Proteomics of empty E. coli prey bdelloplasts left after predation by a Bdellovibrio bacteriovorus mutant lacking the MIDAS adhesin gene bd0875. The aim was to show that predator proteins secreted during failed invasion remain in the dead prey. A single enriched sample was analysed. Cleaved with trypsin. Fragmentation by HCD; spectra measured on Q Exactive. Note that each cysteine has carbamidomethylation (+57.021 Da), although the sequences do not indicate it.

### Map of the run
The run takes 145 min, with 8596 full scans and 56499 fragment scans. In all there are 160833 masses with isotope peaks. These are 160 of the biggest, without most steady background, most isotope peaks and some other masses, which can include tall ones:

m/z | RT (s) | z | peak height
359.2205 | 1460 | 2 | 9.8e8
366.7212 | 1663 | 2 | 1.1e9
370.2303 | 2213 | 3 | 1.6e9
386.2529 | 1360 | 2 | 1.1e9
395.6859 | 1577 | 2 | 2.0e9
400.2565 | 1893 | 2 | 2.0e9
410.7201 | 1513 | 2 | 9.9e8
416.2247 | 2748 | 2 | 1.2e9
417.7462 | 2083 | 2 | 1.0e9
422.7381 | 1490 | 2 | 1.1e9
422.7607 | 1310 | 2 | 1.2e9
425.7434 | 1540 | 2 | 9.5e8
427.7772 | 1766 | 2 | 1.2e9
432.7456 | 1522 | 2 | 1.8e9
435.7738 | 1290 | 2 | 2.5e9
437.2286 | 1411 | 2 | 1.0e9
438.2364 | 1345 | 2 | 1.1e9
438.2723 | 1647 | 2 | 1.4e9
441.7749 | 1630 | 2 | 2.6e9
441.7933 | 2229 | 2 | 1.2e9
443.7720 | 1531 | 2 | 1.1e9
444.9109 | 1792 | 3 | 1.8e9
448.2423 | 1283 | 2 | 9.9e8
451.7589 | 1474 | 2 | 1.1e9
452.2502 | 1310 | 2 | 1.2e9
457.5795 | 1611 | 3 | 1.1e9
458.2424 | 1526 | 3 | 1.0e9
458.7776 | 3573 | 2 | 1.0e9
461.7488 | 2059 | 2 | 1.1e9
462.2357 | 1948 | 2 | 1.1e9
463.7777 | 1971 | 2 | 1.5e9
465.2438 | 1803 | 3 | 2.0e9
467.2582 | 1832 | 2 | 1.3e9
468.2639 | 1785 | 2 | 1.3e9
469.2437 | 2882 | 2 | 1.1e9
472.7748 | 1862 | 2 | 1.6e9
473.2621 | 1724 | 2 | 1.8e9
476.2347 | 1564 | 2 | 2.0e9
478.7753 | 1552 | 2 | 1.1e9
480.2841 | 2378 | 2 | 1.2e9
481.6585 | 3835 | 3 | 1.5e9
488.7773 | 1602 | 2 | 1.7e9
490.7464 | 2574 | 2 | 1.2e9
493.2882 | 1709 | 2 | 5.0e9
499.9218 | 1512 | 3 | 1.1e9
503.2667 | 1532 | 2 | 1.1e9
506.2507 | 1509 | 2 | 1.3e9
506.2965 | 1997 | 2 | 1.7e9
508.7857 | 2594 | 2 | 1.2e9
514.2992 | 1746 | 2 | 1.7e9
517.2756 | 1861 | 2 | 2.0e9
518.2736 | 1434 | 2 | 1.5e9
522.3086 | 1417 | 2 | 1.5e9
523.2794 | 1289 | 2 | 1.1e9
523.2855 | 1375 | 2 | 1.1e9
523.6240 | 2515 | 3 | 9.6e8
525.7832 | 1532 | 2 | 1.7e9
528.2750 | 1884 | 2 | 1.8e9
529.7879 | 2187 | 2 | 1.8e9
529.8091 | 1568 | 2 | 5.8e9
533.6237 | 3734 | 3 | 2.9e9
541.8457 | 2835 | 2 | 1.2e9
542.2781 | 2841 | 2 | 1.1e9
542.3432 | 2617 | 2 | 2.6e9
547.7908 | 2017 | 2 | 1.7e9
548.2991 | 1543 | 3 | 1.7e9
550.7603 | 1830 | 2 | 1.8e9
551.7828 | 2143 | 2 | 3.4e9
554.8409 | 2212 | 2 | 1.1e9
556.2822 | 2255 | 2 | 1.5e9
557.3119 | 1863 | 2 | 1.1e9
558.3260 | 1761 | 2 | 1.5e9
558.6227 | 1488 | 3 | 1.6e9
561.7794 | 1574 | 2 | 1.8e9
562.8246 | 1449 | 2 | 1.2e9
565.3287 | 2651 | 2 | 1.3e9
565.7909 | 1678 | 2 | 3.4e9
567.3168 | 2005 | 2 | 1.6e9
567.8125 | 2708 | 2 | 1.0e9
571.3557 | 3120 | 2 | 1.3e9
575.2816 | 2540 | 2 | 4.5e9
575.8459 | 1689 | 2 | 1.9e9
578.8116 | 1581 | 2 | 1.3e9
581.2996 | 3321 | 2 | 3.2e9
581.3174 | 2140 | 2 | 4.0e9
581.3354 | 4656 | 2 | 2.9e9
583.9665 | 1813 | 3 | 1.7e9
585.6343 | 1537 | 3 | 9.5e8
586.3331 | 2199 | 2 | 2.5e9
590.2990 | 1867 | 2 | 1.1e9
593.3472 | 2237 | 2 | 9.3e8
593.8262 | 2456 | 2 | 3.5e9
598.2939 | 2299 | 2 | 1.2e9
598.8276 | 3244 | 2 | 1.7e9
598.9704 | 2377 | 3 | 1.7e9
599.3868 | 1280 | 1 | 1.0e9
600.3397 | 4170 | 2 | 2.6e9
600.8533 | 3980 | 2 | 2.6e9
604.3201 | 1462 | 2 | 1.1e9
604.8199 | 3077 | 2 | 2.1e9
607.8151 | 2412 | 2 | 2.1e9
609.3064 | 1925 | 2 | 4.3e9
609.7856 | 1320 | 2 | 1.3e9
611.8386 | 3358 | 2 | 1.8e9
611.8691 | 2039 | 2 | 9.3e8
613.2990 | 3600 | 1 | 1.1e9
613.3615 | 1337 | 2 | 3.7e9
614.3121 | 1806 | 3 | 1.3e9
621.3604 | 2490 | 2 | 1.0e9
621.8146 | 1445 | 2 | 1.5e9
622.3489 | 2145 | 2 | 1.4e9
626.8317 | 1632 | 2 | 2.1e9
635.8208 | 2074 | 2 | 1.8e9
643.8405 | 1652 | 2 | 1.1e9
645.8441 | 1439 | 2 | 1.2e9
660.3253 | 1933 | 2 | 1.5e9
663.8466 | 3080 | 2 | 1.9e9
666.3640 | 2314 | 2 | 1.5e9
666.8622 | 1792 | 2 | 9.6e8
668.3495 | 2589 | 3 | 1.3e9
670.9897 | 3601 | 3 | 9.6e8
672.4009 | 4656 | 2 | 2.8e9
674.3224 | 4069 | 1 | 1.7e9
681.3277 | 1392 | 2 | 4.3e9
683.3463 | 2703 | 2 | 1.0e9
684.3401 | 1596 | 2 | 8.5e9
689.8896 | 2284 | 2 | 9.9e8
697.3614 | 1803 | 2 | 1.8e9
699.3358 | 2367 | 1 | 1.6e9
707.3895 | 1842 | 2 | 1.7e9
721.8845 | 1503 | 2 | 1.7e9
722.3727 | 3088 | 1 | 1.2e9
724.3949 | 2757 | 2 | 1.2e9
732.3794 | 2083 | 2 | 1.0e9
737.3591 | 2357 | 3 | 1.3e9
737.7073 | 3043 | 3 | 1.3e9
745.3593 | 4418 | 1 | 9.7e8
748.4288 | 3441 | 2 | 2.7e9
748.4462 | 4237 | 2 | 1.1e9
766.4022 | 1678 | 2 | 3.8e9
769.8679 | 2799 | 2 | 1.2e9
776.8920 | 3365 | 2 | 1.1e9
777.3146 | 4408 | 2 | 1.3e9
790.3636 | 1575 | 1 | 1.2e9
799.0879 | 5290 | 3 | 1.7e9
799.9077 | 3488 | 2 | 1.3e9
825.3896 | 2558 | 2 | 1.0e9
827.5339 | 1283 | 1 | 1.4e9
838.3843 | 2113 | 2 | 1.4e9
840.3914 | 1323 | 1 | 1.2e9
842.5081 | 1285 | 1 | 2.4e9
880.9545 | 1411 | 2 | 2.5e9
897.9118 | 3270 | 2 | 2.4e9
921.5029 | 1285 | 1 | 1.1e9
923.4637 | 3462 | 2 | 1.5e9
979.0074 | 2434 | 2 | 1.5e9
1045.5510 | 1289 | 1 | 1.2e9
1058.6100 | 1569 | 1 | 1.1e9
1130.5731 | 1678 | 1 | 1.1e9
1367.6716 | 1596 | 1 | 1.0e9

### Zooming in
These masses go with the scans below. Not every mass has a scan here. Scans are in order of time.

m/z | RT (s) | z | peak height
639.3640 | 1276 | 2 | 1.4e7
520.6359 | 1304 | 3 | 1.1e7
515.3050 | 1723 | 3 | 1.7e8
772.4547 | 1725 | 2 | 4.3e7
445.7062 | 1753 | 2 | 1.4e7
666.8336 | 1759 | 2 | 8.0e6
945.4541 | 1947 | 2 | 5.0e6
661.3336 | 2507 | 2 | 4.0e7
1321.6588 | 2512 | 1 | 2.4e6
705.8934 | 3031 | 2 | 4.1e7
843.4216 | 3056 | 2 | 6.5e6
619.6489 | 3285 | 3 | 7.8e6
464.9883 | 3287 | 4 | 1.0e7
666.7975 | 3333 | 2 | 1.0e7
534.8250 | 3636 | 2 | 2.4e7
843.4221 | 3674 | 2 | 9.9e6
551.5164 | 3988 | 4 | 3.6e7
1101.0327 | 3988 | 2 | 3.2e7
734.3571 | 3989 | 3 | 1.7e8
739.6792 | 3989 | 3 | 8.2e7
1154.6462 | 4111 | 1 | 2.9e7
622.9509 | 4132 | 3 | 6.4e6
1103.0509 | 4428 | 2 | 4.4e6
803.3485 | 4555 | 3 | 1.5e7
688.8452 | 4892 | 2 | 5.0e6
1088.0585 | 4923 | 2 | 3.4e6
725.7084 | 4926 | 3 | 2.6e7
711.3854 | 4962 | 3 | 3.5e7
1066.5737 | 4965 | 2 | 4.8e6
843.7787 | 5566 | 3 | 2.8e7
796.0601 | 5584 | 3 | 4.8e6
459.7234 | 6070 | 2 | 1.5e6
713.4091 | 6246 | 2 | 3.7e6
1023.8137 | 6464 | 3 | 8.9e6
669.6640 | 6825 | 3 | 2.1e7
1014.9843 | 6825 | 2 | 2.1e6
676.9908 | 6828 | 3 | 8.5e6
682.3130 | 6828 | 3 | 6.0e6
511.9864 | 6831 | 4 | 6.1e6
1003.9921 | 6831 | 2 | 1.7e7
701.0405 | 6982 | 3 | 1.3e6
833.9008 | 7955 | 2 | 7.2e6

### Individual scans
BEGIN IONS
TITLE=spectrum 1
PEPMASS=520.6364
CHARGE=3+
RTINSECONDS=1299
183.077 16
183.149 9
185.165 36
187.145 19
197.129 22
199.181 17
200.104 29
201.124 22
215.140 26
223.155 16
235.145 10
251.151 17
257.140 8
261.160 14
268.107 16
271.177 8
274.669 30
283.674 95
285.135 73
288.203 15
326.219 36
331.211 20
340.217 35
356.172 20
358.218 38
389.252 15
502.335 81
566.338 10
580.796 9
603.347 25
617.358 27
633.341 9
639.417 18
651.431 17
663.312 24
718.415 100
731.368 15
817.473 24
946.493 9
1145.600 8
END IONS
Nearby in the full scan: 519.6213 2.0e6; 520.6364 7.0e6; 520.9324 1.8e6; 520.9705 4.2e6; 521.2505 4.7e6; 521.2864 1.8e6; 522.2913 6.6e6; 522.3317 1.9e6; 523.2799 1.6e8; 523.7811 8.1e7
First choice: RKPTM(ox)LVTDLTLR, near certain
Interpreted peaks:
| m/z | ion |
|---|---|
| 718.415 | y6 |
| 502.335 | y4 |
| 617.358 | y5 |
| 817.473 | y7 |
| 288.203 | y2 |
| 389.252 | y3 |
| 566.338 | b5-CH4SO |
| 271.177 | y2-NH3 |

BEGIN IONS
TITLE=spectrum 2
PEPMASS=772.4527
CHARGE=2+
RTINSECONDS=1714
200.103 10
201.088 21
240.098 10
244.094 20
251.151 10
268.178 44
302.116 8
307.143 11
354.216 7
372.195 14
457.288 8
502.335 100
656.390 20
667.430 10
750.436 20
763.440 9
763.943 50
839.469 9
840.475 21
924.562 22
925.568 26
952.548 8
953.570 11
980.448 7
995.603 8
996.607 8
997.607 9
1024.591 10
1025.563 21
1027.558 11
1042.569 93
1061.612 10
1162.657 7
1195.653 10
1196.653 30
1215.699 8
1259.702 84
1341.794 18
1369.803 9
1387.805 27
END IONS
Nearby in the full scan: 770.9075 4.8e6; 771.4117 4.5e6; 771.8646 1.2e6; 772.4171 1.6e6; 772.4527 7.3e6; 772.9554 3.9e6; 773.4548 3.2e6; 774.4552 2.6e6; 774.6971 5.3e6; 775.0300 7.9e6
First choice: RKPTMLVTDLTLR, near certain
Interpreted peaks:
| m/z | ion |
|---|---|
| 502.335 | y4 |
| 1042.569 | b9 |
| 1259.702 | y11 |
| 763.943 | precursor-NH3++ |
| 268.178 | b2-NH3 |
| 1387.805 | y12 |
| 1025.563 | b9-NH3 |
| 1341.794 | a12 |
| 1061.612 | y9 |
| 1369.803 | b12 |
| 763.440 | precursor-H2O++ |
| 1162.657 | y10 |

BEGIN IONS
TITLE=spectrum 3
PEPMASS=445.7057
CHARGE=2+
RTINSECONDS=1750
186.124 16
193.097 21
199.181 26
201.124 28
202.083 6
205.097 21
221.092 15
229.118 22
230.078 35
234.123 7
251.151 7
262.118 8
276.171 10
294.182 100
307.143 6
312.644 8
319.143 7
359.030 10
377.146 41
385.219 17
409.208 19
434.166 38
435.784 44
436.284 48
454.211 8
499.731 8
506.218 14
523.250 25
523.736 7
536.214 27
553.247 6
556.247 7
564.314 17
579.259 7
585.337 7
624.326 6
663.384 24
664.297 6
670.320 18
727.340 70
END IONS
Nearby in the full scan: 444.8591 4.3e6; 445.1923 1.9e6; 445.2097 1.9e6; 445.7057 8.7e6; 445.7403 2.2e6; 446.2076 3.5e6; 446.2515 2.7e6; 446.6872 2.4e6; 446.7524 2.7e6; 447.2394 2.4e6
First choice: YGFNDFK, near certain
Interpreted peaks:
| m/z | ion |
|---|---|
| 294.182 | y2 |
| 727.340 | y6 |
| 377.146 | int(FND) |
| 434.166 | int(GFND) |
| 523.250 | y4 |
| 193.097 | a2 |
| 409.208 | y3 |
| 670.320 | y5 |
| 221.092 | b2 |
| 276.171 | y2-H2O |
| 319.143 | int(GFN) |

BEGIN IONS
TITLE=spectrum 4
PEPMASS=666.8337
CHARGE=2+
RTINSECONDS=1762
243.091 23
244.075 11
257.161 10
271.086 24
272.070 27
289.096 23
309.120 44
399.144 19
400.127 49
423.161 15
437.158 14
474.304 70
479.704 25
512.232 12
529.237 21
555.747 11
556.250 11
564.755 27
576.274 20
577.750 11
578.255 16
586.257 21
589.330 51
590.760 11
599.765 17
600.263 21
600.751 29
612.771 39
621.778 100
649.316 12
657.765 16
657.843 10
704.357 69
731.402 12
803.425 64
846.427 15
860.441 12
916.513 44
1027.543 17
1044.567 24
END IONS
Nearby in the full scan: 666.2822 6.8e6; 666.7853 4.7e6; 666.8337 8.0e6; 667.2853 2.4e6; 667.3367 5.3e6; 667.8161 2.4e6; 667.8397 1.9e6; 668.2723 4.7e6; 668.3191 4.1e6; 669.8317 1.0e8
First choice: QCQLVDDSLVR, near certain
Interpreted peaks:
| m/z | ion |
|---|---|
| 474.304 | y4 |
| 704.357 | y6 |
| 803.425 | y7 |
| 589.330 | y5 |
| 400.127 | b3-NH3 |
| 916.513 | y8 |
| 272.070 | b2-NH3 |
| 271.086 | b2-H2O |
| 1044.567 | y9 |
| 289.096 | b2 |
| 399.144 | b3-H2O |
| 1027.543 | y9-NH3 |
| 512.232 | b4-H2O |
| 257.161 | y2-NH3 |

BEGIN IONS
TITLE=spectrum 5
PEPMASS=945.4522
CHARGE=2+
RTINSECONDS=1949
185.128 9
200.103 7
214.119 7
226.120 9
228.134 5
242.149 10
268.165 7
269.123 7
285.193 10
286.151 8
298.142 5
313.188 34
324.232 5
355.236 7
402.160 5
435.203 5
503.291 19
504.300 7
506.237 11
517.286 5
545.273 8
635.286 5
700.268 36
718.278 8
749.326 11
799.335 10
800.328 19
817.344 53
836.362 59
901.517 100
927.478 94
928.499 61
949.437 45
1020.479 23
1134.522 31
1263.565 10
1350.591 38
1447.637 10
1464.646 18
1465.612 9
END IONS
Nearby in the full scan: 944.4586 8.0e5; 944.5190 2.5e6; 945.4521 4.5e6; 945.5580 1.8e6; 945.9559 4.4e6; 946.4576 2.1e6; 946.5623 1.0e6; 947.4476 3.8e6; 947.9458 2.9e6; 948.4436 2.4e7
First choice: LAAGLNSENALSNEAMER, near certain
Interpreted peaks:
| m/z | ion |
|---|---|
| 836.362 | y7 |
| 949.437 | y8 |
| 1350.591 | y12 |
| 313.188 | b4 |
| 1134.522 | y10 |
| 1020.479 | y9 |
| 1464.646 | y13 |
| 749.326 | y6 |
| 506.237 | y4 |
| 1263.565 | y11 |
| 1447.637 | y13-NH3 |
| 242.149 | int(AGL) |
| 285.193 | a4 |
| 185.128 | b2 |
| 286.151 | y2-H2O |
| 200.103 | int(AAG) |
| 635.286 | y5 |
| 402.160 | int(SENA) |
| 435.203 | y3 |

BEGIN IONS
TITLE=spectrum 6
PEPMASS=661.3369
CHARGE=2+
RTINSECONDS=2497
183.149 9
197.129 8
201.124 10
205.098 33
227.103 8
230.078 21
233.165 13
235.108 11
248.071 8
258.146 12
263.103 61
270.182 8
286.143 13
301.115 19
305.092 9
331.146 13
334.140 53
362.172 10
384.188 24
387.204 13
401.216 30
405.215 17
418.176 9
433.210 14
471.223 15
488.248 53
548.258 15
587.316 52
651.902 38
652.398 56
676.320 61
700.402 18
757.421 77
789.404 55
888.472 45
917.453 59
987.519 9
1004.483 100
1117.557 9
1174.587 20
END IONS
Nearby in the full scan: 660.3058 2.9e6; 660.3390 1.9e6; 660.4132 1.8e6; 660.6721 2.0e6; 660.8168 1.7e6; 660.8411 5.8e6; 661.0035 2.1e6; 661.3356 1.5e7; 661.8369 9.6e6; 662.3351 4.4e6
First choice: FGLSCGLVSPER, very likely
Interpreted peaks:
| m/z | ion |
|---|---|
| 1004.483 | y9 |
| 757.421 | y7 |
| 917.453 | y8 |
| 488.248 | y4 |
| 587.316 | y5 |
| 205.098 | b2 |
| 401.216 | y3 |
| 384.188 | y3-NH3 |
| 1174.587 | y11 |
| 700.402 | y6 |
| 405.215 | b4 |
| 471.223 | y4-NH3 |
| 387.204 | b4-H2O |
| 331.146 | int(CGL) |
| 258.146 | int(GLS) |
| 201.124 | int(LS) |
| 305.092 | int(SCG) |
| 1117.557 | y10 |
| 418.176 | int(GLSC) |
| 270.182 | int(GLV) |
| 227.103 | int(PE) |
| 248.071 | int(SC) |

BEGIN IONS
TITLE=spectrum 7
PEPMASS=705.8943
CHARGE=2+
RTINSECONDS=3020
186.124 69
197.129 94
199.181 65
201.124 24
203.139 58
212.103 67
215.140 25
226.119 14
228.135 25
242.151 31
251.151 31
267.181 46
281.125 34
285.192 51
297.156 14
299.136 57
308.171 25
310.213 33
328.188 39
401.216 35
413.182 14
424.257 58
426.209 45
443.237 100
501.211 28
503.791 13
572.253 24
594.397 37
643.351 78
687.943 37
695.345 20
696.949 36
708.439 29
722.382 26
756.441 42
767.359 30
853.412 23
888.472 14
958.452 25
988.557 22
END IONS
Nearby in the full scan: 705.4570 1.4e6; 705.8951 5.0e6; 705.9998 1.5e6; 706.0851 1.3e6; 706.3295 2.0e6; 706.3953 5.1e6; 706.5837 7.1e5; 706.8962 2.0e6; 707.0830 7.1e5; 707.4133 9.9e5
First choice: GKVPVINPNSMAAL, very likely
Interpreted peaks:
| m/z | ion |
|---|---|
| 186.124 | b2 |
| 424.257 | int(PVIN) |
| 203.139 | y2 |
| 299.136 | int(PNS) |
| 285.192 | b3 |
| 267.181 | b3-H2O |
| 594.397 | b6 |
| 281.125 | int(PNS-H2O) |
| 310.213 | int(PVI) |
| 708.439 | b7 |
| 501.211 | int(PNSMA) |
| 572.253 | int(PNSMAA) |
| 988.557 | b10-H2O |
| 503.791 | b10++ |

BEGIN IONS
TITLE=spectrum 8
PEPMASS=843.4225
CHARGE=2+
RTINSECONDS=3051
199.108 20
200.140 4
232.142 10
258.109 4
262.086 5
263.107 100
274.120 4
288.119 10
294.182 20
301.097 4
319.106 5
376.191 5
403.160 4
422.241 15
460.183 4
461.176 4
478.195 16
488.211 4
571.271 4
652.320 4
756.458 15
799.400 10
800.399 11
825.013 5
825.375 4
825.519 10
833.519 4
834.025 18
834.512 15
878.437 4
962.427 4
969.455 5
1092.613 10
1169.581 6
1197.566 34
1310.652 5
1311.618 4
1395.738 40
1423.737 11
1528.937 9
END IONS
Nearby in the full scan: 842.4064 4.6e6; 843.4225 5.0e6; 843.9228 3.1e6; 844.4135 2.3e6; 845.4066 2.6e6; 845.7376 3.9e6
First choice: DRPMAVNGQVEILPM(ox), very likely
Interpreted peaks:
| m/z | ion |
|---|---|
| 263.107 | y2 |
| 1395.738 | a13 |
| 1197.566 | b11 |
| 199.108 | y2-CH4SO |
| 1423.737 | b13 |
| 1169.581 | y11-NH3 |
| 969.455 | b9 |
| 376.191 | y3 |
| 1310.652 | b12 |
| 652.320 | b6-H2O |
| 571.271 | b5 |

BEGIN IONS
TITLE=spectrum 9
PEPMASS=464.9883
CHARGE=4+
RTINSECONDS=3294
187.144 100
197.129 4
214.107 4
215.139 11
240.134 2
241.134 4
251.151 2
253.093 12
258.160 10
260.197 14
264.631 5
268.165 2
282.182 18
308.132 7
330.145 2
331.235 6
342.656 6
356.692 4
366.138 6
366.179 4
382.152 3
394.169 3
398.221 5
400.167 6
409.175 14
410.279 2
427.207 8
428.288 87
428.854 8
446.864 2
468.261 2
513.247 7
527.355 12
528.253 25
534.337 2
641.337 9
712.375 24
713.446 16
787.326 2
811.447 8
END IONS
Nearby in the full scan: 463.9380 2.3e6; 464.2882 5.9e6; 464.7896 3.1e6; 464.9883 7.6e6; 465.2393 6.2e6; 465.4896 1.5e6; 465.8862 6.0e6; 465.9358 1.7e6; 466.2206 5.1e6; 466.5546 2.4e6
First choice: FLHDFEGTVVAITHDR, very likely
Interpreted peaks:
| m/z | ion |
|---|---|
| 528.253 | y4 |
| 712.375 | y6 |
| 641.337 | y5 |
| 427.207 | y3 |
| 811.447 | y7 |
| 513.247 | b4 |
| 398.221 | b3 |
| 264.631 | y4++ |
| 356.692 | y6++ |
| 214.107 | y3++ |
| 366.179 | int(LHD) |

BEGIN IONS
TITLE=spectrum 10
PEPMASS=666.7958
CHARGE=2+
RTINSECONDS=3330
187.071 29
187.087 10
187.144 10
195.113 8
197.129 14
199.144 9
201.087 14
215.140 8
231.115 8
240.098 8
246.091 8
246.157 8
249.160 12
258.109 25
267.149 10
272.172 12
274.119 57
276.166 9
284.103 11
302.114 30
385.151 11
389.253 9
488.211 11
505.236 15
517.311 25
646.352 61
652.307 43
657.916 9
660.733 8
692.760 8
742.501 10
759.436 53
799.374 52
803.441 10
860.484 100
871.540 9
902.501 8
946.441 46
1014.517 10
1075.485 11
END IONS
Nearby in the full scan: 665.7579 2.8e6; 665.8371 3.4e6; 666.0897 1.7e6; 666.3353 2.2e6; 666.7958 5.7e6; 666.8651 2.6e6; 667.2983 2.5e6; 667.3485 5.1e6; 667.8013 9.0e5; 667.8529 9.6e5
First choice: ADAEFFFNTDR, near certain
Interpreted peaks:
| m/z | ion |
|---|---|
| 799.374 | y6 |
| 946.441 | y7 |
| 652.307 | y5 |
| 187.071 | b2 |
| 258.109 | b3 |
| 505.236 | y4 |
| 488.211 | y4-NH3 |
| 1075.485 | y8 |
| 240.098 | b3-H2O |

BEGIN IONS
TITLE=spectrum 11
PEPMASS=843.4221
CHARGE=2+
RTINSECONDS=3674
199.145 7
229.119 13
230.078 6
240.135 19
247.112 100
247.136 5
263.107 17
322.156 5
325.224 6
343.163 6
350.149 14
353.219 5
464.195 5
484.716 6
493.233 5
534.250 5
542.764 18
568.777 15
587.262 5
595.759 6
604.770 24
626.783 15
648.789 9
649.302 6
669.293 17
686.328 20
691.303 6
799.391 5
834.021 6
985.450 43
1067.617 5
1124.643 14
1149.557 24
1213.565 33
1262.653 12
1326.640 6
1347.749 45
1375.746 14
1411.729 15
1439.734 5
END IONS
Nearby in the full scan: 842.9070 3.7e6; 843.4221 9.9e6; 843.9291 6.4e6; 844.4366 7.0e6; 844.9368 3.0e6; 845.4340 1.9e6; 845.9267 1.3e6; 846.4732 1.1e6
First choice: DRPM(ox)AVNGQVEILPM, near certain
Interpreted peaks:
| m/z | ion |
|---|---|
| 247.112 | y2 |
| 985.450 | b9 |
| 1213.565 | b11 |
| 686.328 | b6 |
| 542.764 | b10++ |
| 1411.729 | a13 |
| 229.119 | int(VE) |
| 1262.653 | b12-CH4SO |
| 1326.640 | b12 |
| 484.716 | b9-NH3++ |
| 534.250 | b10-NH3++ |
| 1439.734 | b13 |
| 587.262 | b5 |
| 493.233 | b9++ |

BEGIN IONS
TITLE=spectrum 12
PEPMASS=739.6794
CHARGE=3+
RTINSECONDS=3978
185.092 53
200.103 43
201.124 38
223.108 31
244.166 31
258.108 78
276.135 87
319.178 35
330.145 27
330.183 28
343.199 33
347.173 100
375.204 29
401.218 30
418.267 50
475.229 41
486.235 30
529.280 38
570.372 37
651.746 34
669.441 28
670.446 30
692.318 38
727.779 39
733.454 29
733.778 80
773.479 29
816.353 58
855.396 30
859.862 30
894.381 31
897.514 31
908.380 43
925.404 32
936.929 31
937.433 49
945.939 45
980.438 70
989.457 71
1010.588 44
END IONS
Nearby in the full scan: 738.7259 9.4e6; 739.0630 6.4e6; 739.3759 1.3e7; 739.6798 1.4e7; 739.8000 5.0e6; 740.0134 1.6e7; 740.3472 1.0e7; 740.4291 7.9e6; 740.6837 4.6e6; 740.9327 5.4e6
First choice: AAPSYEELSNSQELLETGIK plus a calcium ion in place of two protons (+37.947 Da), site not determined, toss-up
Interpreted peaks:
| m/z | ion |
|---|---|
| 989.457 | y17++ |
| 980.438 | y17-H2O++ |
| 418.267 | y4 |
| 937.433 | y16-NH3++ |
| 945.939 | y16++ |
| 201.124 | y4-NH3++ |
| 692.318 | y18+++ |
| 936.929 | y16-H2O++ |
| 855.396 | y15-H2O++ |
| 773.479 | y7 |

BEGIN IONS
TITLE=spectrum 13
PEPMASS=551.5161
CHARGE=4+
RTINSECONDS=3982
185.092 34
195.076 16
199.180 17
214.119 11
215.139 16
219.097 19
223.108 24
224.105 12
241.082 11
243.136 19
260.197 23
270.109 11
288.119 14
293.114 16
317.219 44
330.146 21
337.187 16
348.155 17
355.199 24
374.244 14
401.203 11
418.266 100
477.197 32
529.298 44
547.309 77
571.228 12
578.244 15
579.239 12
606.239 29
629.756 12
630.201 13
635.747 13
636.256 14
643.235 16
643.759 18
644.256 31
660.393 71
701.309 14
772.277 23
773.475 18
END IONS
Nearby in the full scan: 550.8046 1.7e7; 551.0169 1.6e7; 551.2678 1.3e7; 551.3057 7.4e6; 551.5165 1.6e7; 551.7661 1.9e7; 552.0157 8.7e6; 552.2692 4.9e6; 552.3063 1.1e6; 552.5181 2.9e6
First choice: AAPSYEELSNSQELLETGIK with an aluminium ion in place of three protons (+23.958 Da); the site is not settled, toss-up
Interpreted peaks:
| m/z | ion |
|---|---|
| 418.266 | y4 |
| 547.309 | y5 |
| 660.393 | y6 |
| 529.298 | y5-H2O |
| 317.219 | y3 |
| 185.092 | int(PS) |
| 772.277 | b7 |
| 260.197 | y2 |
| 330.146 | int(PSY-H2O) |
| 243.136 | int(EL) |
| 773.475 | y7 |
| 348.155 | int(PSY) |
| 643.235 | b6 |
| 215.139 | int(EL-CO) |
| 288.119 | int(ETG) |
| 630.201 | int(PSYE(al)E) |
| 270.109 | int(ETG-H2O) |
| 401.203 | int(LETG) |

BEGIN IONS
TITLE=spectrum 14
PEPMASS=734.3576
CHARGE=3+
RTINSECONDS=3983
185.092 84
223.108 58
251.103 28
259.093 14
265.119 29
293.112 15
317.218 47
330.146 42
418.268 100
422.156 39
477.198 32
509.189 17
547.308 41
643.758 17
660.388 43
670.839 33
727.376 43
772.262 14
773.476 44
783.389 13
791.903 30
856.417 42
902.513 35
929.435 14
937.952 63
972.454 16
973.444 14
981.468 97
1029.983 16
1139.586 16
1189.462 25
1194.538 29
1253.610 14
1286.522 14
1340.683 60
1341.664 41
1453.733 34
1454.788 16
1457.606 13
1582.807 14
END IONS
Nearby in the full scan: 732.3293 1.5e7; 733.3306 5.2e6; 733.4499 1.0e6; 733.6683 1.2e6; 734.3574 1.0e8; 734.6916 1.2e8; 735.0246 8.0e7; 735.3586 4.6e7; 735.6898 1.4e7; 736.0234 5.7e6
First choice: AAPSYEELSNSQELLETGIK + a sodium ion in place of a proton (+21.982 Da) (site open), very likely
Interpreted peaks:
| m/z | ion |
|---|---|
| 418.268 | y4 |
| 981.468 | y17++ |
| 185.092 | int(PS) |
| 937.952 | y16++ |
| 1340.683 | y12 |
| 223.108 | int(SY-CO) |
| 317.218 | y3 |
| 773.476 | y7 |
| 660.388 | y6 |
| 727.376 | y13++ |
| 856.417 | y15++ |
| 547.308 | y5 |
| 422.156 | int(YEE) |
| 1453.733 | y13 |
| 670.839 | y12++ |
| 477.198 | int(PSYE) |
| 791.903 | y14++ |
| 265.119 | int(YE-CO) |
| 251.103 | int(SY) |
| 509.189 | int(SYEE) |
| 972.454 | y17-H2O++ |
| 1029.983 | y18++ |
| 1139.586 | y10 |
| 293.112 | int(YE) |
| 259.093 | int(EE) |
| 1253.610 | y11 |
| 1582.807 | y14 |
| 929.435 | y16-NH3++ |
| 783.389 | y14-NH3++ |

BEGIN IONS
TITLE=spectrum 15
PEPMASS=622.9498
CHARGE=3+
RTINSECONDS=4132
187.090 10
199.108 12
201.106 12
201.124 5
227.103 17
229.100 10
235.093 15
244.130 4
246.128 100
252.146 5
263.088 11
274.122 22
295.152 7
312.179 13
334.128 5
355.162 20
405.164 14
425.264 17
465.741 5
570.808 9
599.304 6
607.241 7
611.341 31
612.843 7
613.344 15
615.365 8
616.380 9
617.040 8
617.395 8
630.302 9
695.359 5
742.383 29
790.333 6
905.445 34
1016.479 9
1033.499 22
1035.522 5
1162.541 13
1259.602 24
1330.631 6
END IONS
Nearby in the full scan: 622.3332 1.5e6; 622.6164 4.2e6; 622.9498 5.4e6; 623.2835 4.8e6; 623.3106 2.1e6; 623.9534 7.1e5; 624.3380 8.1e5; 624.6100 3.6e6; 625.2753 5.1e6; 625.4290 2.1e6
First choice: CIMMAPEQYMWLHR with an M+1 precursor, near certain
Interpreted peaks:
| m/z | ion |
|---|---|
| 246.128 | a2 |
| 905.445 | y6 |
| 611.341 | y4 |
| 742.383 | y5 |
| 1259.602 | y9 |
| 1033.499 | y7 |
| 274.122 | b2 |
| 355.162 | int(PEQ) |
| 227.103 | int(PE) |
| 425.264 | y3 |
| 235.093 | int(MM-CO) |
| 405.164 | b3 |
| 312.179 | y2 |
| 1162.541 | y8 |
| 199.108 | int(PE-CO) |
| 263.088 | int(MM) |
| 630.302 | y9++ |
| 1016.479 | y7-NH3 |
| 295.152 | y2-NH3 |
| 607.241 | b5 |
| 1330.631 | y10 |
| 334.128 | int(MMA) |

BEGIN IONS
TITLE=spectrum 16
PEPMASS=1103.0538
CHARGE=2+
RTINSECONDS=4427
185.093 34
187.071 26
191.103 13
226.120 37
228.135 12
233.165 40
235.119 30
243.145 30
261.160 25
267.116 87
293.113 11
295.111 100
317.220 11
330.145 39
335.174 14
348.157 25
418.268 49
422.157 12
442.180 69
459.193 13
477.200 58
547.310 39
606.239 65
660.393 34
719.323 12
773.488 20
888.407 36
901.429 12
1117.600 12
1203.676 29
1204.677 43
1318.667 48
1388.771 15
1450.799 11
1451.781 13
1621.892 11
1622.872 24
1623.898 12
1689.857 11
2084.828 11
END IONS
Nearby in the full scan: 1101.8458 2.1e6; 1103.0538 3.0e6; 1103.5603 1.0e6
First choice: (+26)-AAPSYEELSNSQELLETGIK, long shot
Interpreted peaks:
| m/z | ion |
|---|---|
| 606.239 | int(PSYEE) |
| 477.200 | int(PSYE) |
| 418.268 | y4 |
| 1318.667 | y12 |
| 330.145 | int(PSY-H2O) |
| 547.310 | y5 |
| 660.393 | y6 |
| 348.157 | int(PSY) |
| 773.488 | y7 |
| 335.174 | b4-H2O |
| 719.323 | int(PSYEEL) |
| 1117.600 | y10 |
| 422.157 | int(YEE) |
| 317.220 | y3 |
| 1689.857 | y15 |

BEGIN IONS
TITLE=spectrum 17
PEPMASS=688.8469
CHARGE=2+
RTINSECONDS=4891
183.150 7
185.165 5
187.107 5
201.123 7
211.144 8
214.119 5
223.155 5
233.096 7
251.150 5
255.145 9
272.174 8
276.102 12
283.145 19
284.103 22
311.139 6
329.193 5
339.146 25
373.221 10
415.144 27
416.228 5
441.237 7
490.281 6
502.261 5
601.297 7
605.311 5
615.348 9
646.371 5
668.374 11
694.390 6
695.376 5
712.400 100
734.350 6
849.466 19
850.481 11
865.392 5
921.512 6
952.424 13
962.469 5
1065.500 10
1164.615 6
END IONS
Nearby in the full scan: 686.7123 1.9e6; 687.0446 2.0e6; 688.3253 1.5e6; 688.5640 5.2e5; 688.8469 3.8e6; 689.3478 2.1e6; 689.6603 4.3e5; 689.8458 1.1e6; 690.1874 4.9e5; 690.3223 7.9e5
First choice: unassigned
Some peaks fit a peptide that may have been co-isolated: FYLSMEDALMR [z=2] - b2 311.139, y4 490.281, y5 605.311, y6 734.350, y7 865.392, y8 952.424, y9 1065.500

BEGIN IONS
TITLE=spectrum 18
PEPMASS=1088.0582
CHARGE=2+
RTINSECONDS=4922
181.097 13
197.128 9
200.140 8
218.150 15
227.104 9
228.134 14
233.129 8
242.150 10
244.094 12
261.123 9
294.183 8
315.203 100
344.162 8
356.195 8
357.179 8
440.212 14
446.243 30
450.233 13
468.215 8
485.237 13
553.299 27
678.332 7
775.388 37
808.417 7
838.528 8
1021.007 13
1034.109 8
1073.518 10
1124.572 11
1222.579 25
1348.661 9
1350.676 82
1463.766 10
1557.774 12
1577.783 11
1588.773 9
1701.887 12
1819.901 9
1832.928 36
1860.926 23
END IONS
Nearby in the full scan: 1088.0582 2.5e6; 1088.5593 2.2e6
First choice: AGLNEINLPELQAGSSIMPAK, carrying a sodium ion in place of a proton (+21.982 Da) at an undetermined site, very likely
Interpreted peaks:
| m/z | ion |
|---|---|
| 315.203 | y3 |
| 1350.676 | y13 |
| 1832.928 | a18 |
| 446.243 | y4 |
| 1860.926 | b18 |
| 218.150 | y2 |
| 228.134 | int(LN) |
| 485.237 | b5 |
| 244.094 | int(NE) |
| 1577.783 | y15 |
| 242.150 | b3 |
| 1463.766 | y14 |
| 1073.518 | b10 |
| 1819.901 | y17 |
| 468.215 | b5-NH3 |
| 356.195 | b4 |
| 200.140 | y2-H2O |
| 357.179 | int(LNE) |
| 808.417 | b8-NH3 |

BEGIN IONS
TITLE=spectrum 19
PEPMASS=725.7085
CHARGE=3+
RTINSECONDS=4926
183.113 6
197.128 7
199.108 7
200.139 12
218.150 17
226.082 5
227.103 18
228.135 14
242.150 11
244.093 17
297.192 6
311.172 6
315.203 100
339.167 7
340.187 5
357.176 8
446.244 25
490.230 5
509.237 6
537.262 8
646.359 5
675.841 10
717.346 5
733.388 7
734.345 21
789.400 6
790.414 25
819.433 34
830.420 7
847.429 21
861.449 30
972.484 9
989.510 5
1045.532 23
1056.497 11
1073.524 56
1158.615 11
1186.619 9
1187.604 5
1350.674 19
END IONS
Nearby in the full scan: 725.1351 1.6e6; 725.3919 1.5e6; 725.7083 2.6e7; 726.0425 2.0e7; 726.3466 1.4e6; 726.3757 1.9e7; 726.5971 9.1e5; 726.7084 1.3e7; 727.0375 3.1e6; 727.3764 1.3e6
Same neutral mass as scan 18, in a different charge state and at about the same time. Shared peaks include that scan's b3, b10, y2, y3, y4 and y13.
First choice: AGLNEINLPELQAGSSIMPAK and a sodium ion in place of a proton (+21.982 Da), position not fixed by the fragments, very likely
Interpreted peaks:
| m/z | ion |
|---|---|
| 315.203 | y3 |
| 1073.524 | b10 |
| 861.449 | y9 |
| 446.244 | y4 |
| 790.414 | y8 |
| 1045.532 | a10 |
| 1350.674 | y13 |
| 218.150 | y2 |
| 244.093 | int(NE) |
| 228.135 | int(LN) |
| 200.139 | y2-H2O |
| 1158.615 | a11 |
| 1056.497 | b10-NH3 |
| 242.150 | b3 |
| 675.841 | y13++ |
| 1186.619 | b11 |
| 972.484 | y10-NH3 |
| 357.176 | int(LNE) |
| 339.167 | b4-NH3 |
| 733.388 | y7 |
| 297.192 | y3-H2O |
| 789.400 | y15++ |
| 646.359 | y6 |
| 226.082 | int(NE-H2O) |
| 490.230 | int(PE(na)LQ) |
| 989.510 | y10 |

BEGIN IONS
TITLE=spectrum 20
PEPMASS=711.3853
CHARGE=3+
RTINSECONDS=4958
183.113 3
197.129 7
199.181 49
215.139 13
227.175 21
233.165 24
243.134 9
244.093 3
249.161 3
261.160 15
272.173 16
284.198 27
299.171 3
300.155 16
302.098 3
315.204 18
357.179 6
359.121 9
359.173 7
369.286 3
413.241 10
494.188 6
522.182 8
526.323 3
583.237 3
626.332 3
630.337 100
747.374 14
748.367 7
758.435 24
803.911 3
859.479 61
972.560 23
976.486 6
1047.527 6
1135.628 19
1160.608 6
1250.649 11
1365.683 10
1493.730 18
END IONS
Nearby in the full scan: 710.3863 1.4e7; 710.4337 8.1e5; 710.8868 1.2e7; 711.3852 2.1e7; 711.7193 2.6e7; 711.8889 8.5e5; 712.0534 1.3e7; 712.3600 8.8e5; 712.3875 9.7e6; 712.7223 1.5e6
First choice: ILGLEIGADDYITKPFNPR, near certain
Interpreted peaks:
| m/z | ion |
|---|---|
| 630.337 | y5 |
| 859.479 | y7 |
| 199.181 | a2 |
| 284.198 | b3 |
| 758.435 | y6 |
| 972.560 | y8 |
| 227.175 | b2 |
| 1135.628 | y9 |
| 1493.730 | y13 |
| 300.155 | int(GLE) |
| 272.173 | y2 |
| 747.374 | y13++ |
| 215.139 | int(IT) |
| 1250.649 | y10 |
| 413.241 | int(LGLE) |
| 1365.683 | y11 |
| 359.121 | int(GADD) |
| 243.134 | int(LE) |
| 359.173 | int(PFN) |
| 197.129 | int(IT-H2O) |
| 357.179 | int(IGAD) |
| 302.098 | int(ADD) |
| 244.093 | int(GAD) |
| 526.323 | b5 |
| 803.911 | y14++ |

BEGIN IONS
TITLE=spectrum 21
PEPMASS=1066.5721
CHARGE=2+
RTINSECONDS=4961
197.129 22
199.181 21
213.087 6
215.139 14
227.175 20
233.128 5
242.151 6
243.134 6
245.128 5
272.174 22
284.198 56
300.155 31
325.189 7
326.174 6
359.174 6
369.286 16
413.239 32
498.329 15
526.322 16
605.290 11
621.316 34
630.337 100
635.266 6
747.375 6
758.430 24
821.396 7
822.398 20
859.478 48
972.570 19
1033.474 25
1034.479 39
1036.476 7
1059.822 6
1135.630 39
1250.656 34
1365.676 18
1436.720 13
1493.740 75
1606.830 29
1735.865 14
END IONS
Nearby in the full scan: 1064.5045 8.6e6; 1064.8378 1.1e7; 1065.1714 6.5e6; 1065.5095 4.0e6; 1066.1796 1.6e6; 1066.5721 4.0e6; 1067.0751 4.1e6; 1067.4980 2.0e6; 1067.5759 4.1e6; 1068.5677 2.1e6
The same neutral mass as scan 20, at another charge and at about the same time. Recurring here: scan 20's y6, y7, y8, y9, y10, y11, y13 and y13++.
First choice: ILGLEIGADDYITKPFNPR, near certain
Interpreted peaks:
| m/z | ion |
|---|---|
| 630.337 | y5 |
| 1493.740 | y13 |
| 284.198 | b3 |
| 859.478 | y7 |
| 1135.630 | y9 |
| 1250.656 | y10 |
| 413.239 | int(LGLE) |
| 300.155 | int(GLE) |
| 1606.830 | y14 |
| 758.430 | y6 |
| 197.129 | int(IT-H2O) |
| 272.174 | y2 |
| 199.181 | a2 |
| 227.175 | b2 |
| 972.570 | y8 |
| 1365.676 | y11 |
| 526.322 | b5 |
| 498.329 | a5 |
| 215.139 | int(IT) |
| 1735.865 | y15 |
| 1436.720 | y12 |
| 243.134 | int(LE) |
| 242.151 | int(IGA) |
| 359.174 | int(PFN) |
| 747.375 | y13++ |
| 245.128 | int(PF) |

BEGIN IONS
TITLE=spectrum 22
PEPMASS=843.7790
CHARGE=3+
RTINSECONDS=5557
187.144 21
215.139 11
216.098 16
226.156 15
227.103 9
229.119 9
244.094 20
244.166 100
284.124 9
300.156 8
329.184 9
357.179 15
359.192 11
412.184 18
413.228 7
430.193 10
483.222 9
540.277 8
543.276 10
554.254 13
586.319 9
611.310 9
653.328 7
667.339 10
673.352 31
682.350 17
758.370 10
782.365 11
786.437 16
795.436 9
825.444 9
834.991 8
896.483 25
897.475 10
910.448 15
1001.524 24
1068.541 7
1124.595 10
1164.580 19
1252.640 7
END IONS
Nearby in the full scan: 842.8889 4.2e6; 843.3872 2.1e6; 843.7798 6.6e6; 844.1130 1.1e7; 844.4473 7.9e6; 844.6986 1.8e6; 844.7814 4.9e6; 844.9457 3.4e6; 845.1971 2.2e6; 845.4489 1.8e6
First choice: TLKPEGQAALDQLYSQLSNLDPK, near certain
Interpreted peaks:
| m/z | ion |
|---|---|
| 244.166 | y2 |
| 673.352 | y6 |
| 896.483 | b9 |
| 1001.524 | y9 |
| 187.144 | a2 |
| 244.094 | int(DQ) |
| 1164.580 | y10 |
| 412.184 | int(PEGQ) |
| 216.098 | int(SQ) |
| 786.437 | y7 |
| 226.156 | y2-H2O |
| 357.179 | int(LDQ) |
| 554.254 | int(PEGQAA) |
| 359.192 | y3 |
| 215.139 | b2 |
| 897.475 | y8-NH3 |
| 1124.595 | b11 |
| 430.193 | int(SNLD) |
| 483.222 | int(PEGQA) |
| 825.444 | b8 |
| 229.119 | int(LD) |
| 227.103 | int(PE) |
| 329.184 | int(SQL) |
| 284.124 | int(PEG) |
| 586.319 | y5 |
| 300.156 | int(ALD) |
| 1252.640 | b12 |
| 413.228 | b8++ |

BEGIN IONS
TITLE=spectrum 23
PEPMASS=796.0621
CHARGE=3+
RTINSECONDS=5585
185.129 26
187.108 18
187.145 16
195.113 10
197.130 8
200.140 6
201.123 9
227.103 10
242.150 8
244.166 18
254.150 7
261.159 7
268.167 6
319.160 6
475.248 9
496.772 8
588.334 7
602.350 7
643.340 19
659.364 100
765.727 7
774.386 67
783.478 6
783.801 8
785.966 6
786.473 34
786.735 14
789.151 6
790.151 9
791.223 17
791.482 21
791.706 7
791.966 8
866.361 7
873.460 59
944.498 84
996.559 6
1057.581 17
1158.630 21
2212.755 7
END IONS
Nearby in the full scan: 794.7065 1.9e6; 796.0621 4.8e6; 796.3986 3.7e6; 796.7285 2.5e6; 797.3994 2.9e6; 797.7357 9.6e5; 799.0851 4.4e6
First choice: LASSASDYVNGYTIAVDGGWLAR, very likely
Interpreted peaks:
| m/z | ion |
|---|---|
| 659.364 | y6 |
| 944.498 | y9 |
| 774.386 | y7 |
| 873.460 | y8 |
| 185.129 | b2 |
| 1158.630 | y11 |
| 244.166 | a3 |
| 1057.581 | y10 |
| 254.150 | b3-H2O |

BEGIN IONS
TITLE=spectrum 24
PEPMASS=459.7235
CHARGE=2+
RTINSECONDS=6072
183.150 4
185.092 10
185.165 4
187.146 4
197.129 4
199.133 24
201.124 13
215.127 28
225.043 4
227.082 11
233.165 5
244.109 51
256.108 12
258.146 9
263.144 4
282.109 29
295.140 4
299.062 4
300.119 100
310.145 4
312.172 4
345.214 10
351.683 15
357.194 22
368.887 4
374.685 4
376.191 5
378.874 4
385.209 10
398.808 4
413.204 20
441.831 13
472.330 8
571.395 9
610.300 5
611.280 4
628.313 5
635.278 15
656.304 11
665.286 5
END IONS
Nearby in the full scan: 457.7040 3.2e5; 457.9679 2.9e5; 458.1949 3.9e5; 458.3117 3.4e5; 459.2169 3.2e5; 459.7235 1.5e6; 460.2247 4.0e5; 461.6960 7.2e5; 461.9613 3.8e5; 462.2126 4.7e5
First choice: not identified

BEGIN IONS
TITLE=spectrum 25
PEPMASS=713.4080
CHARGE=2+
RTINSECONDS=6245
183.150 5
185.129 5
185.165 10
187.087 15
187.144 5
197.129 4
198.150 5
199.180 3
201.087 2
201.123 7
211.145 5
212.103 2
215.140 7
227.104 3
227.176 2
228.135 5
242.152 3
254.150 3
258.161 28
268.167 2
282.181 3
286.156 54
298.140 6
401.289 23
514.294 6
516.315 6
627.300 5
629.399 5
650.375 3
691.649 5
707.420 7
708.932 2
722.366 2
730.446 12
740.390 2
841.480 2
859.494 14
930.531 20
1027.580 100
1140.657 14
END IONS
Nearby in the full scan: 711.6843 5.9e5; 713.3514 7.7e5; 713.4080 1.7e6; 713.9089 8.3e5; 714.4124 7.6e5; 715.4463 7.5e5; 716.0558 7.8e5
First choice: VWLPAETLDLIR, near certain
Interpreted peaks:
| m/z | ion |
|---|---|
| 1027.580 | y9 |
| 286.156 | b2 |
| 258.161 | a2 |
| 401.289 | y3 |
| 930.531 | y8 |
| 859.494 | y7 |
| 1140.657 | y10 |
| 730.446 | y6 |
| 215.140 | int(TL) |
| 514.294 | y9++ |
| 298.140 | int(PAE) |
| 516.315 | y4 |
| 627.300 | int(PAETLD) |
| 187.144 | int(TL-CO) |
| 183.150 | int(LP-CO) |
| 629.399 | y5 |
| 211.145 | int(LP) |
| 197.129 | int(TL-H2O) |
| 199.180 | int(LI-CO) |
| 282.181 | int(LPA) |
| 841.480 | y7-H2O |
| 227.176 | int(LI) |
| 201.087 | int(AE) |

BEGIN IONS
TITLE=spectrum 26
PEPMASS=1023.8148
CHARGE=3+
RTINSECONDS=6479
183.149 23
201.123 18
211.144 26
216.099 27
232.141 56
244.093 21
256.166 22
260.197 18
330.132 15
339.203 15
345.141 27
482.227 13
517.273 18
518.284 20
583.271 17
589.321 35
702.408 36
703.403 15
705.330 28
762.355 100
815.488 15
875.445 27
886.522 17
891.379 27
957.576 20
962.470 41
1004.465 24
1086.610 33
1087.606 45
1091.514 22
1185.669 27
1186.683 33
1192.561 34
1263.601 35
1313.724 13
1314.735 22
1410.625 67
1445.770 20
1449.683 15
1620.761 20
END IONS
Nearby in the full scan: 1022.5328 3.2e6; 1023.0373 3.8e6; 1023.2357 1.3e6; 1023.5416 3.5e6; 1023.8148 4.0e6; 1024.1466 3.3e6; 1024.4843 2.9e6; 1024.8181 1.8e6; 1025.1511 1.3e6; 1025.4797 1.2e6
First choice: RTPEYDELFSGDPIWATESIGGMGLDGR, very likely
Interpreted peaks:
| m/z | ion |
|---|---|
| 762.355 | b6 |
| 1410.625 | b12 |
| 232.141 | y2 |
| 962.470 | y10 |
| 1263.601 | y13 |
| 1192.561 | y12 |
| 705.330 | y7 |
| 875.445 | y9 |
| 891.379 | b7 |
| 211.144 | int(PI) |
| 1004.465 | b8 |
| 183.149 | int(PI-CO) |
| 1091.514 | y11 |
| 1620.761 | b14 |
| 517.273 | y5 |
| 201.123 | int(SI) |
| 1449.683 | y14 |

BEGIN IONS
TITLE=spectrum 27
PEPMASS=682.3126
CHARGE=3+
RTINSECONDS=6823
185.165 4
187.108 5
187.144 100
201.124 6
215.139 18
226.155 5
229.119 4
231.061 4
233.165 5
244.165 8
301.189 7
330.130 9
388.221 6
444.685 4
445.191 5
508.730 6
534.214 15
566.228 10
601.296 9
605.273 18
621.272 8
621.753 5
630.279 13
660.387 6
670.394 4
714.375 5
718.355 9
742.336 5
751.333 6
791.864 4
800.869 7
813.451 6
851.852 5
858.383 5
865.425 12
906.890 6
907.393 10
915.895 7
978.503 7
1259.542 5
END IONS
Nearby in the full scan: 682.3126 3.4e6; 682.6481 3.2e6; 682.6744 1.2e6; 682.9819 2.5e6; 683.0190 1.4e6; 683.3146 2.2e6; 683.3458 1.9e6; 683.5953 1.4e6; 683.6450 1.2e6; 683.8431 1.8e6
First choice: TLDDVIEGADIFLGCSGPK + a calcium ion in place of two protons (+37.947 Da) (site open), very likely
Interpreted peaks:
| m/z | ion |
|---|---|
| 187.144 | a2 |
| 215.139 | b2 |
| 605.273 | y6 |
| 630.279 | y12++ |
| 865.425 | y8 |
| 907.393 | y17-NH3++ |
| 718.355 | y7 |
| 330.130 | int(DDV) |
| 621.272 | y12-H2O++ |
| 244.165 | y2 |
| 301.189 | y3 |
| 915.895 | y17++ |
| 800.869 | y15++ |
| 978.503 | y9 |
| 388.221 | y4 |
| 906.890 | y17-H2O++ |
| 751.333 | y14++ |
| 201.124 | int(LD-CO) |
| 1259.542 | y12 |
| 621.753 | y12-NH3++ |
| 226.155 | y2-H2O |
| 858.383 | y16++ |
| 742.336 | y14-H2O++ |
| 445.191 | b4 |
| 229.119 | int(LD) |
| 231.061 | int(DD) |
| 791.864 | y15-H2O++ |

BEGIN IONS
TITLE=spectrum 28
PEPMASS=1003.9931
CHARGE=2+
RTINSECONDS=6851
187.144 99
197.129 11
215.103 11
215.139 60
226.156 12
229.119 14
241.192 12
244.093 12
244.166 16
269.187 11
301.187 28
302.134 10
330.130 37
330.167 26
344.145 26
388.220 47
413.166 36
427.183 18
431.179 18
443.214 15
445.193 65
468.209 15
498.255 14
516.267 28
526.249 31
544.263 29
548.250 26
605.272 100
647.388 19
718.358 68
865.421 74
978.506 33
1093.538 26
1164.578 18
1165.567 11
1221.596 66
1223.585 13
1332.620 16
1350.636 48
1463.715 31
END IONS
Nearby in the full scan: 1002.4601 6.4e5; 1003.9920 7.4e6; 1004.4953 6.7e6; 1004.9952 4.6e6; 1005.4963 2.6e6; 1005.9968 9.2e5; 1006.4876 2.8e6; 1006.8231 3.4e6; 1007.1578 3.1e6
Compared with scan 27, this peptide measures about 37.94 Da lighter. Recurring here: scan 27's b4, y2, y3, y4, y6, y7, y8 and y9. Moved by the same mass: scan 27's y12 to 1221.596.
First choice: TLDDVIEGADIFLGCSGPK, near certain
Interpreted peaks:
| m/z | ion |
|---|---|
| 605.272 | y6 |
| 187.144 | a2 |
| 865.421 | y8 |
| 718.358 | y7 |
| 1221.596 | y12 |
| 445.193 | b4 |
| 215.139 | b2 |
| 1350.636 | y13 |
| 388.220 | y4 |
| 330.130 | int(DDV) |
| 978.506 | y9 |
| 1463.715 | y14 |
| 526.249 | b5-H2O |
| 544.263 | b5 |
| 516.267 | a5 |
| 301.187 | y3 |
| 344.145 | int(LDD) |
| 1093.538 | y10 |
| 548.250 | y5 |
| 330.167 | b3 |
| 427.183 | b4-H2O |
| 1164.578 | y11 |
| 244.166 | y2 |
| 1332.620 | y13-H2O |
| 443.214 | int(LDDV) |
| 229.119 | int(LD) |
| 226.156 | y2-H2O |
| 244.093 | int(GAD) |
| 197.129 | b2-H2O |
| 215.103 | int(DV) |

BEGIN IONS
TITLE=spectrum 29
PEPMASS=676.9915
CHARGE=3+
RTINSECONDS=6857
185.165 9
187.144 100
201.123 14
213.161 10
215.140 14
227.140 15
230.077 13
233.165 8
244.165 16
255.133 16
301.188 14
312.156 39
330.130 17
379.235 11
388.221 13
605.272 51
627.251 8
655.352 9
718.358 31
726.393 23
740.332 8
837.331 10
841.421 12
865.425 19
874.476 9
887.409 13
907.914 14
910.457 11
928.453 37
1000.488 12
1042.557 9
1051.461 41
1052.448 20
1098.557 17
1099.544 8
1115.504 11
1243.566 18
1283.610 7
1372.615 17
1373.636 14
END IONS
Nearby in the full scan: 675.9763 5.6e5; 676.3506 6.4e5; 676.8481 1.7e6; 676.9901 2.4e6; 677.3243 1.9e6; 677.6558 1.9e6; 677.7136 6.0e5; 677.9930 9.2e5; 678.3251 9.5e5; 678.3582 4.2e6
Compared with scan 28, this peptide measures about 21.98 Da heavier. The peaks in common include that scan's b2, y2, y3, y4, y6, y7 and y8. Moved by the same mass: that scan's y10 to 1115.504, y12 to 1243.566, y13 to 1372.615.
First choice: TLDDVIEGADIFLGCSGPK with a sodium ion in place of a proton (+21.982 Da); the site is not settled, very likely
Interpreted peaks:
| m/z | ion |
|---|---|
| 187.144 | a2 |
| 605.272 | y6 |
| 1051.461 | b10 |
| 312.156 | b3-H2O |
| 718.358 | y7 |
| 865.425 | y8 |
| 1243.566 | y12 |
| 330.130 | int(DDV) |
| 1372.615 | y13 |
| 244.165 | y2 |
| 227.140 | y2-NH3 |
| 907.914 | y17++ |
| 301.188 | y3 |
| 215.140 | b2 |
| 388.221 | y4 |
| 1115.504 | y10 |
| 213.161 | int(VI) |
| 185.165 | int(VI-CO) |

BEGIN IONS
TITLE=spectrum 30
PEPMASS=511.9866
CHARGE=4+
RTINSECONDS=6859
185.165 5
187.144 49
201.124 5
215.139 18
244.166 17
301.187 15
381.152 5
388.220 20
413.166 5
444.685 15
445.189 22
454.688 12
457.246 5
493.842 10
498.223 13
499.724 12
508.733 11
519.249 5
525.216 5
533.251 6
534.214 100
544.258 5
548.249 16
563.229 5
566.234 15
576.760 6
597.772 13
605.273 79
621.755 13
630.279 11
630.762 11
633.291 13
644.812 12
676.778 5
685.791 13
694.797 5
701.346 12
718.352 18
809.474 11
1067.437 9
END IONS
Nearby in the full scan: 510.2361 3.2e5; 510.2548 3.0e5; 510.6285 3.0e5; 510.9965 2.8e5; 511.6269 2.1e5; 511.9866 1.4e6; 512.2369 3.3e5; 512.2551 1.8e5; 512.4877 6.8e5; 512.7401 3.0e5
The same neutral mass as scan 27, in a different charge state. Recurring here: that scan's b2, b4, y2, y3, y4, y6, y7 and y12++.
First choice: TLDDVIEGADIFLGCSGPK with a calcium ion in place of two protons (+37.947 Da) (unlocalised), very likely
Interpreted peaks:
| m/z | ion |
|---|---|
| 605.273 | y6 |
| 187.144 | a2 |
| 445.189 | b4 |
| 388.220 | y4 |
| 215.139 | b2 |
| 718.352 | y7 |
| 244.166 | y2 |
| 548.249 | y5 |
| 301.187 | y3 |
| 621.755 | y12-NH3++ |
| 685.791 | y13-H2O++ |
| 630.279 | y12++ |
| 1067.437 | b10 |
| 544.258 | b5 |
| 694.797 | y13++ |

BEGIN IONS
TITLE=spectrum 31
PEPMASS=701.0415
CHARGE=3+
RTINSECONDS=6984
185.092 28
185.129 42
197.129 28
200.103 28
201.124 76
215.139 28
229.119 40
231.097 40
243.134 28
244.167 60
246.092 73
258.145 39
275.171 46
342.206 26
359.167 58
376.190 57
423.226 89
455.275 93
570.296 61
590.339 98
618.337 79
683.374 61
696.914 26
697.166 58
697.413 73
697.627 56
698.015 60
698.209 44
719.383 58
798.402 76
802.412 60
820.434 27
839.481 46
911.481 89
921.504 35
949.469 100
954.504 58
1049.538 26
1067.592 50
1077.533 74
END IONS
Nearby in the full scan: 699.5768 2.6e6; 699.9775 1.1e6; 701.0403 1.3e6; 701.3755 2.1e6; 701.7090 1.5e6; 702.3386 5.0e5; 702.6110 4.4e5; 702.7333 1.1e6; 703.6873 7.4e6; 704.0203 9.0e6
First choice: RALNYTTEQILDLFFEK, near certain
Interpreted peaks:
| m/z | ion |
|---|---|
| 949.469 | b8 |
| 590.339 | a5 |
| 455.275 | b4 |
| 423.226 | y3 |
| 911.481 | y7 |
| 618.337 | b5 |
| 201.124 | int(LD-CO) |
| 798.402 | y6 |
| 1077.533 | b9 |
| 570.296 | y4 |
| 683.374 | y5 |
| 802.412 | b7-H2O |
| 719.383 | b6 |
| 376.190 | int(DLF) |
| 185.129 | int(AL) |
| 231.097 | int(TE) |
| 229.119 | int(LD) |
| 258.145 | y2-H2O |
| 820.434 | b7 |
| 1049.538 | a9 |

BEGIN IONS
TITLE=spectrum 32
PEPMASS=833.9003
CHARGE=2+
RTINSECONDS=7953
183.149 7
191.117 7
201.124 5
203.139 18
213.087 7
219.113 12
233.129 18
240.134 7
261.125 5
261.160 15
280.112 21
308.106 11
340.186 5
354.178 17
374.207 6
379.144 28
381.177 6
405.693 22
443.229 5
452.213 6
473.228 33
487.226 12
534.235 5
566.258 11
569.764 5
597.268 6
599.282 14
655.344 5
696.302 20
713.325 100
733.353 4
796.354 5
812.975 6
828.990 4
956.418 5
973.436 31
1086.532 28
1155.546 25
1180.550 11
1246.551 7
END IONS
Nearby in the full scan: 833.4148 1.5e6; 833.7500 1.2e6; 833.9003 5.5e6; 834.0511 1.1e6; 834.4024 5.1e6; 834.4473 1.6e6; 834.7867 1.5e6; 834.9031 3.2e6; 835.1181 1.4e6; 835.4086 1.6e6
First choice: FPDPAANPYLCFAAL, very likely
Interpreted peaks:
| m/z | ion |
|---|---|
| 713.325 | b7 |
| 973.436 | b9 |
| 379.144 | int(CFA) |
| 1086.532 | b10 |
| 696.302 | b7-NH3 |
| 203.139 | y2 |
| 354.178 | int(PAAN) |
| 599.282 | b6 |
| 566.258 | int(PDPAAN) |
| 1246.551 | b11 |
| 240.134 | int(PAA) |
| 381.177 | int(PDPA) |
| 374.207 | int(PYL) |
| 452.213 | int(PDPAA) |
| 956.418 | b9-NH3 |
| 534.235 | int(PYLC) |

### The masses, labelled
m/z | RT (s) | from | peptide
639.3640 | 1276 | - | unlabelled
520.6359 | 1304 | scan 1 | RKPTM(ox)LVTDLTLR
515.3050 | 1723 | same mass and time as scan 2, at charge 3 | RKPTMLVTDLTLR
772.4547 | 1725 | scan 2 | RKPTMLVTDLTLR
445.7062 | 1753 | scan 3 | YGFNDFK
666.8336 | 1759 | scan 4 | QCQLVDDSLVR
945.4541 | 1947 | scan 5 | LAAGLNSENALSNEAMER
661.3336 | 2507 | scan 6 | FGLSCGLVSPER
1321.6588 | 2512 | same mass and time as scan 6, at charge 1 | FGLSCGLVSPER
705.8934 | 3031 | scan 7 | GKVPVINPNSMAAL
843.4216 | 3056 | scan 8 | DRPMAVNGQVEILPM(ox)
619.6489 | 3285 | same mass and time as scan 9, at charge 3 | FLHDFEGTVVAITHDR
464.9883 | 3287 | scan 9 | FLHDFEGTVVAITHDR
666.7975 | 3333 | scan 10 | ADAEFFFNTDR
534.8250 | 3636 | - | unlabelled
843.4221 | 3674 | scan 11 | DRPM(ox)AVNGQVEILPM
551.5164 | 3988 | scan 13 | AAPSYEELSNSQELLETGIK with an aluminium ion in place of three protons (+23.958 Da) (unlocalised) (only a guess)
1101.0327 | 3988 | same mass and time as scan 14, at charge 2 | AAPSYEELSNSQELLETGIK, carrying a sodium ion in place of a proton (+21.982 Da) at an undetermined site
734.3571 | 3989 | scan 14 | AAPSYEELSNSQELLETGIK with a sodium ion in place of a proton (+21.982 Da); the site is not settled
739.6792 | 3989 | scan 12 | AAPSYEELSNSQELLETGIK with a calcium ion in place of two protons (+37.947 Da); the site is not settled (only a guess)
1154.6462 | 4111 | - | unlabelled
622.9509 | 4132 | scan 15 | CIMMAPEQYMWLHR with an M+1 precursor
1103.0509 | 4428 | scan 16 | (+26)-AAPSYEELSNSQELLETGIK (only a guess)
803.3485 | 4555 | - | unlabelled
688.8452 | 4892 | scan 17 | unlabelled
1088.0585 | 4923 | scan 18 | AGLNEINLPELQAGSSIMPAK and a sodium ion in place of a proton (+21.982 Da), position not fixed by the fragments
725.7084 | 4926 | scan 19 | AGLNEINLPELQAGSSIMPAK and a sodium ion in place of a proton (+21.982 Da), position not fixed by the fragments
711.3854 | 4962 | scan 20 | ILGLEIGADDYITKPFNPR
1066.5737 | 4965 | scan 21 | ILGLEIGADDYITKPFNPR
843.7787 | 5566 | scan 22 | TLKPEGQAALDQLYSQLSNLDPK
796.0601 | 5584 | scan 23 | LASSASDYVNGYTIAVDGGWLAR
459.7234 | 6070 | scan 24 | unlabelled
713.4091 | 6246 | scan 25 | VWLPAETLDLIR
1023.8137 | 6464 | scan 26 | RTPEYDELFSGDPIWATESIGGMGLDGR
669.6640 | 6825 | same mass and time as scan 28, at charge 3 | TLDDVIEGADIFLGCSGPK
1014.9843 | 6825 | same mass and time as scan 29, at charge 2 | TLDDVIEGADIFLGCSGPK and a sodium ion in place of a proton (+21.982 Da), position not fixed by the fragments
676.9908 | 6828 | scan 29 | TLDDVIEGADIFLGCSGPK with a sodium ion in place of a proton (+21.982 Da) (unlocalised)
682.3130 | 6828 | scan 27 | TLDDVIEGADIFLGCSGPK and a calcium ion in place of two protons (+37.947 Da), position not fixed by the fragments
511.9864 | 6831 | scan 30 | TLDDVIEGADIFLGCSGPK plus a calcium ion in place of two protons (+37.947 Da), site not determined
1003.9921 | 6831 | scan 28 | TLDDVIEGADIFLGCSGPK
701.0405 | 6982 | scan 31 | RALNYTTEQILDLFFEK
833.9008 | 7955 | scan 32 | FPDPAANPYLCFAAL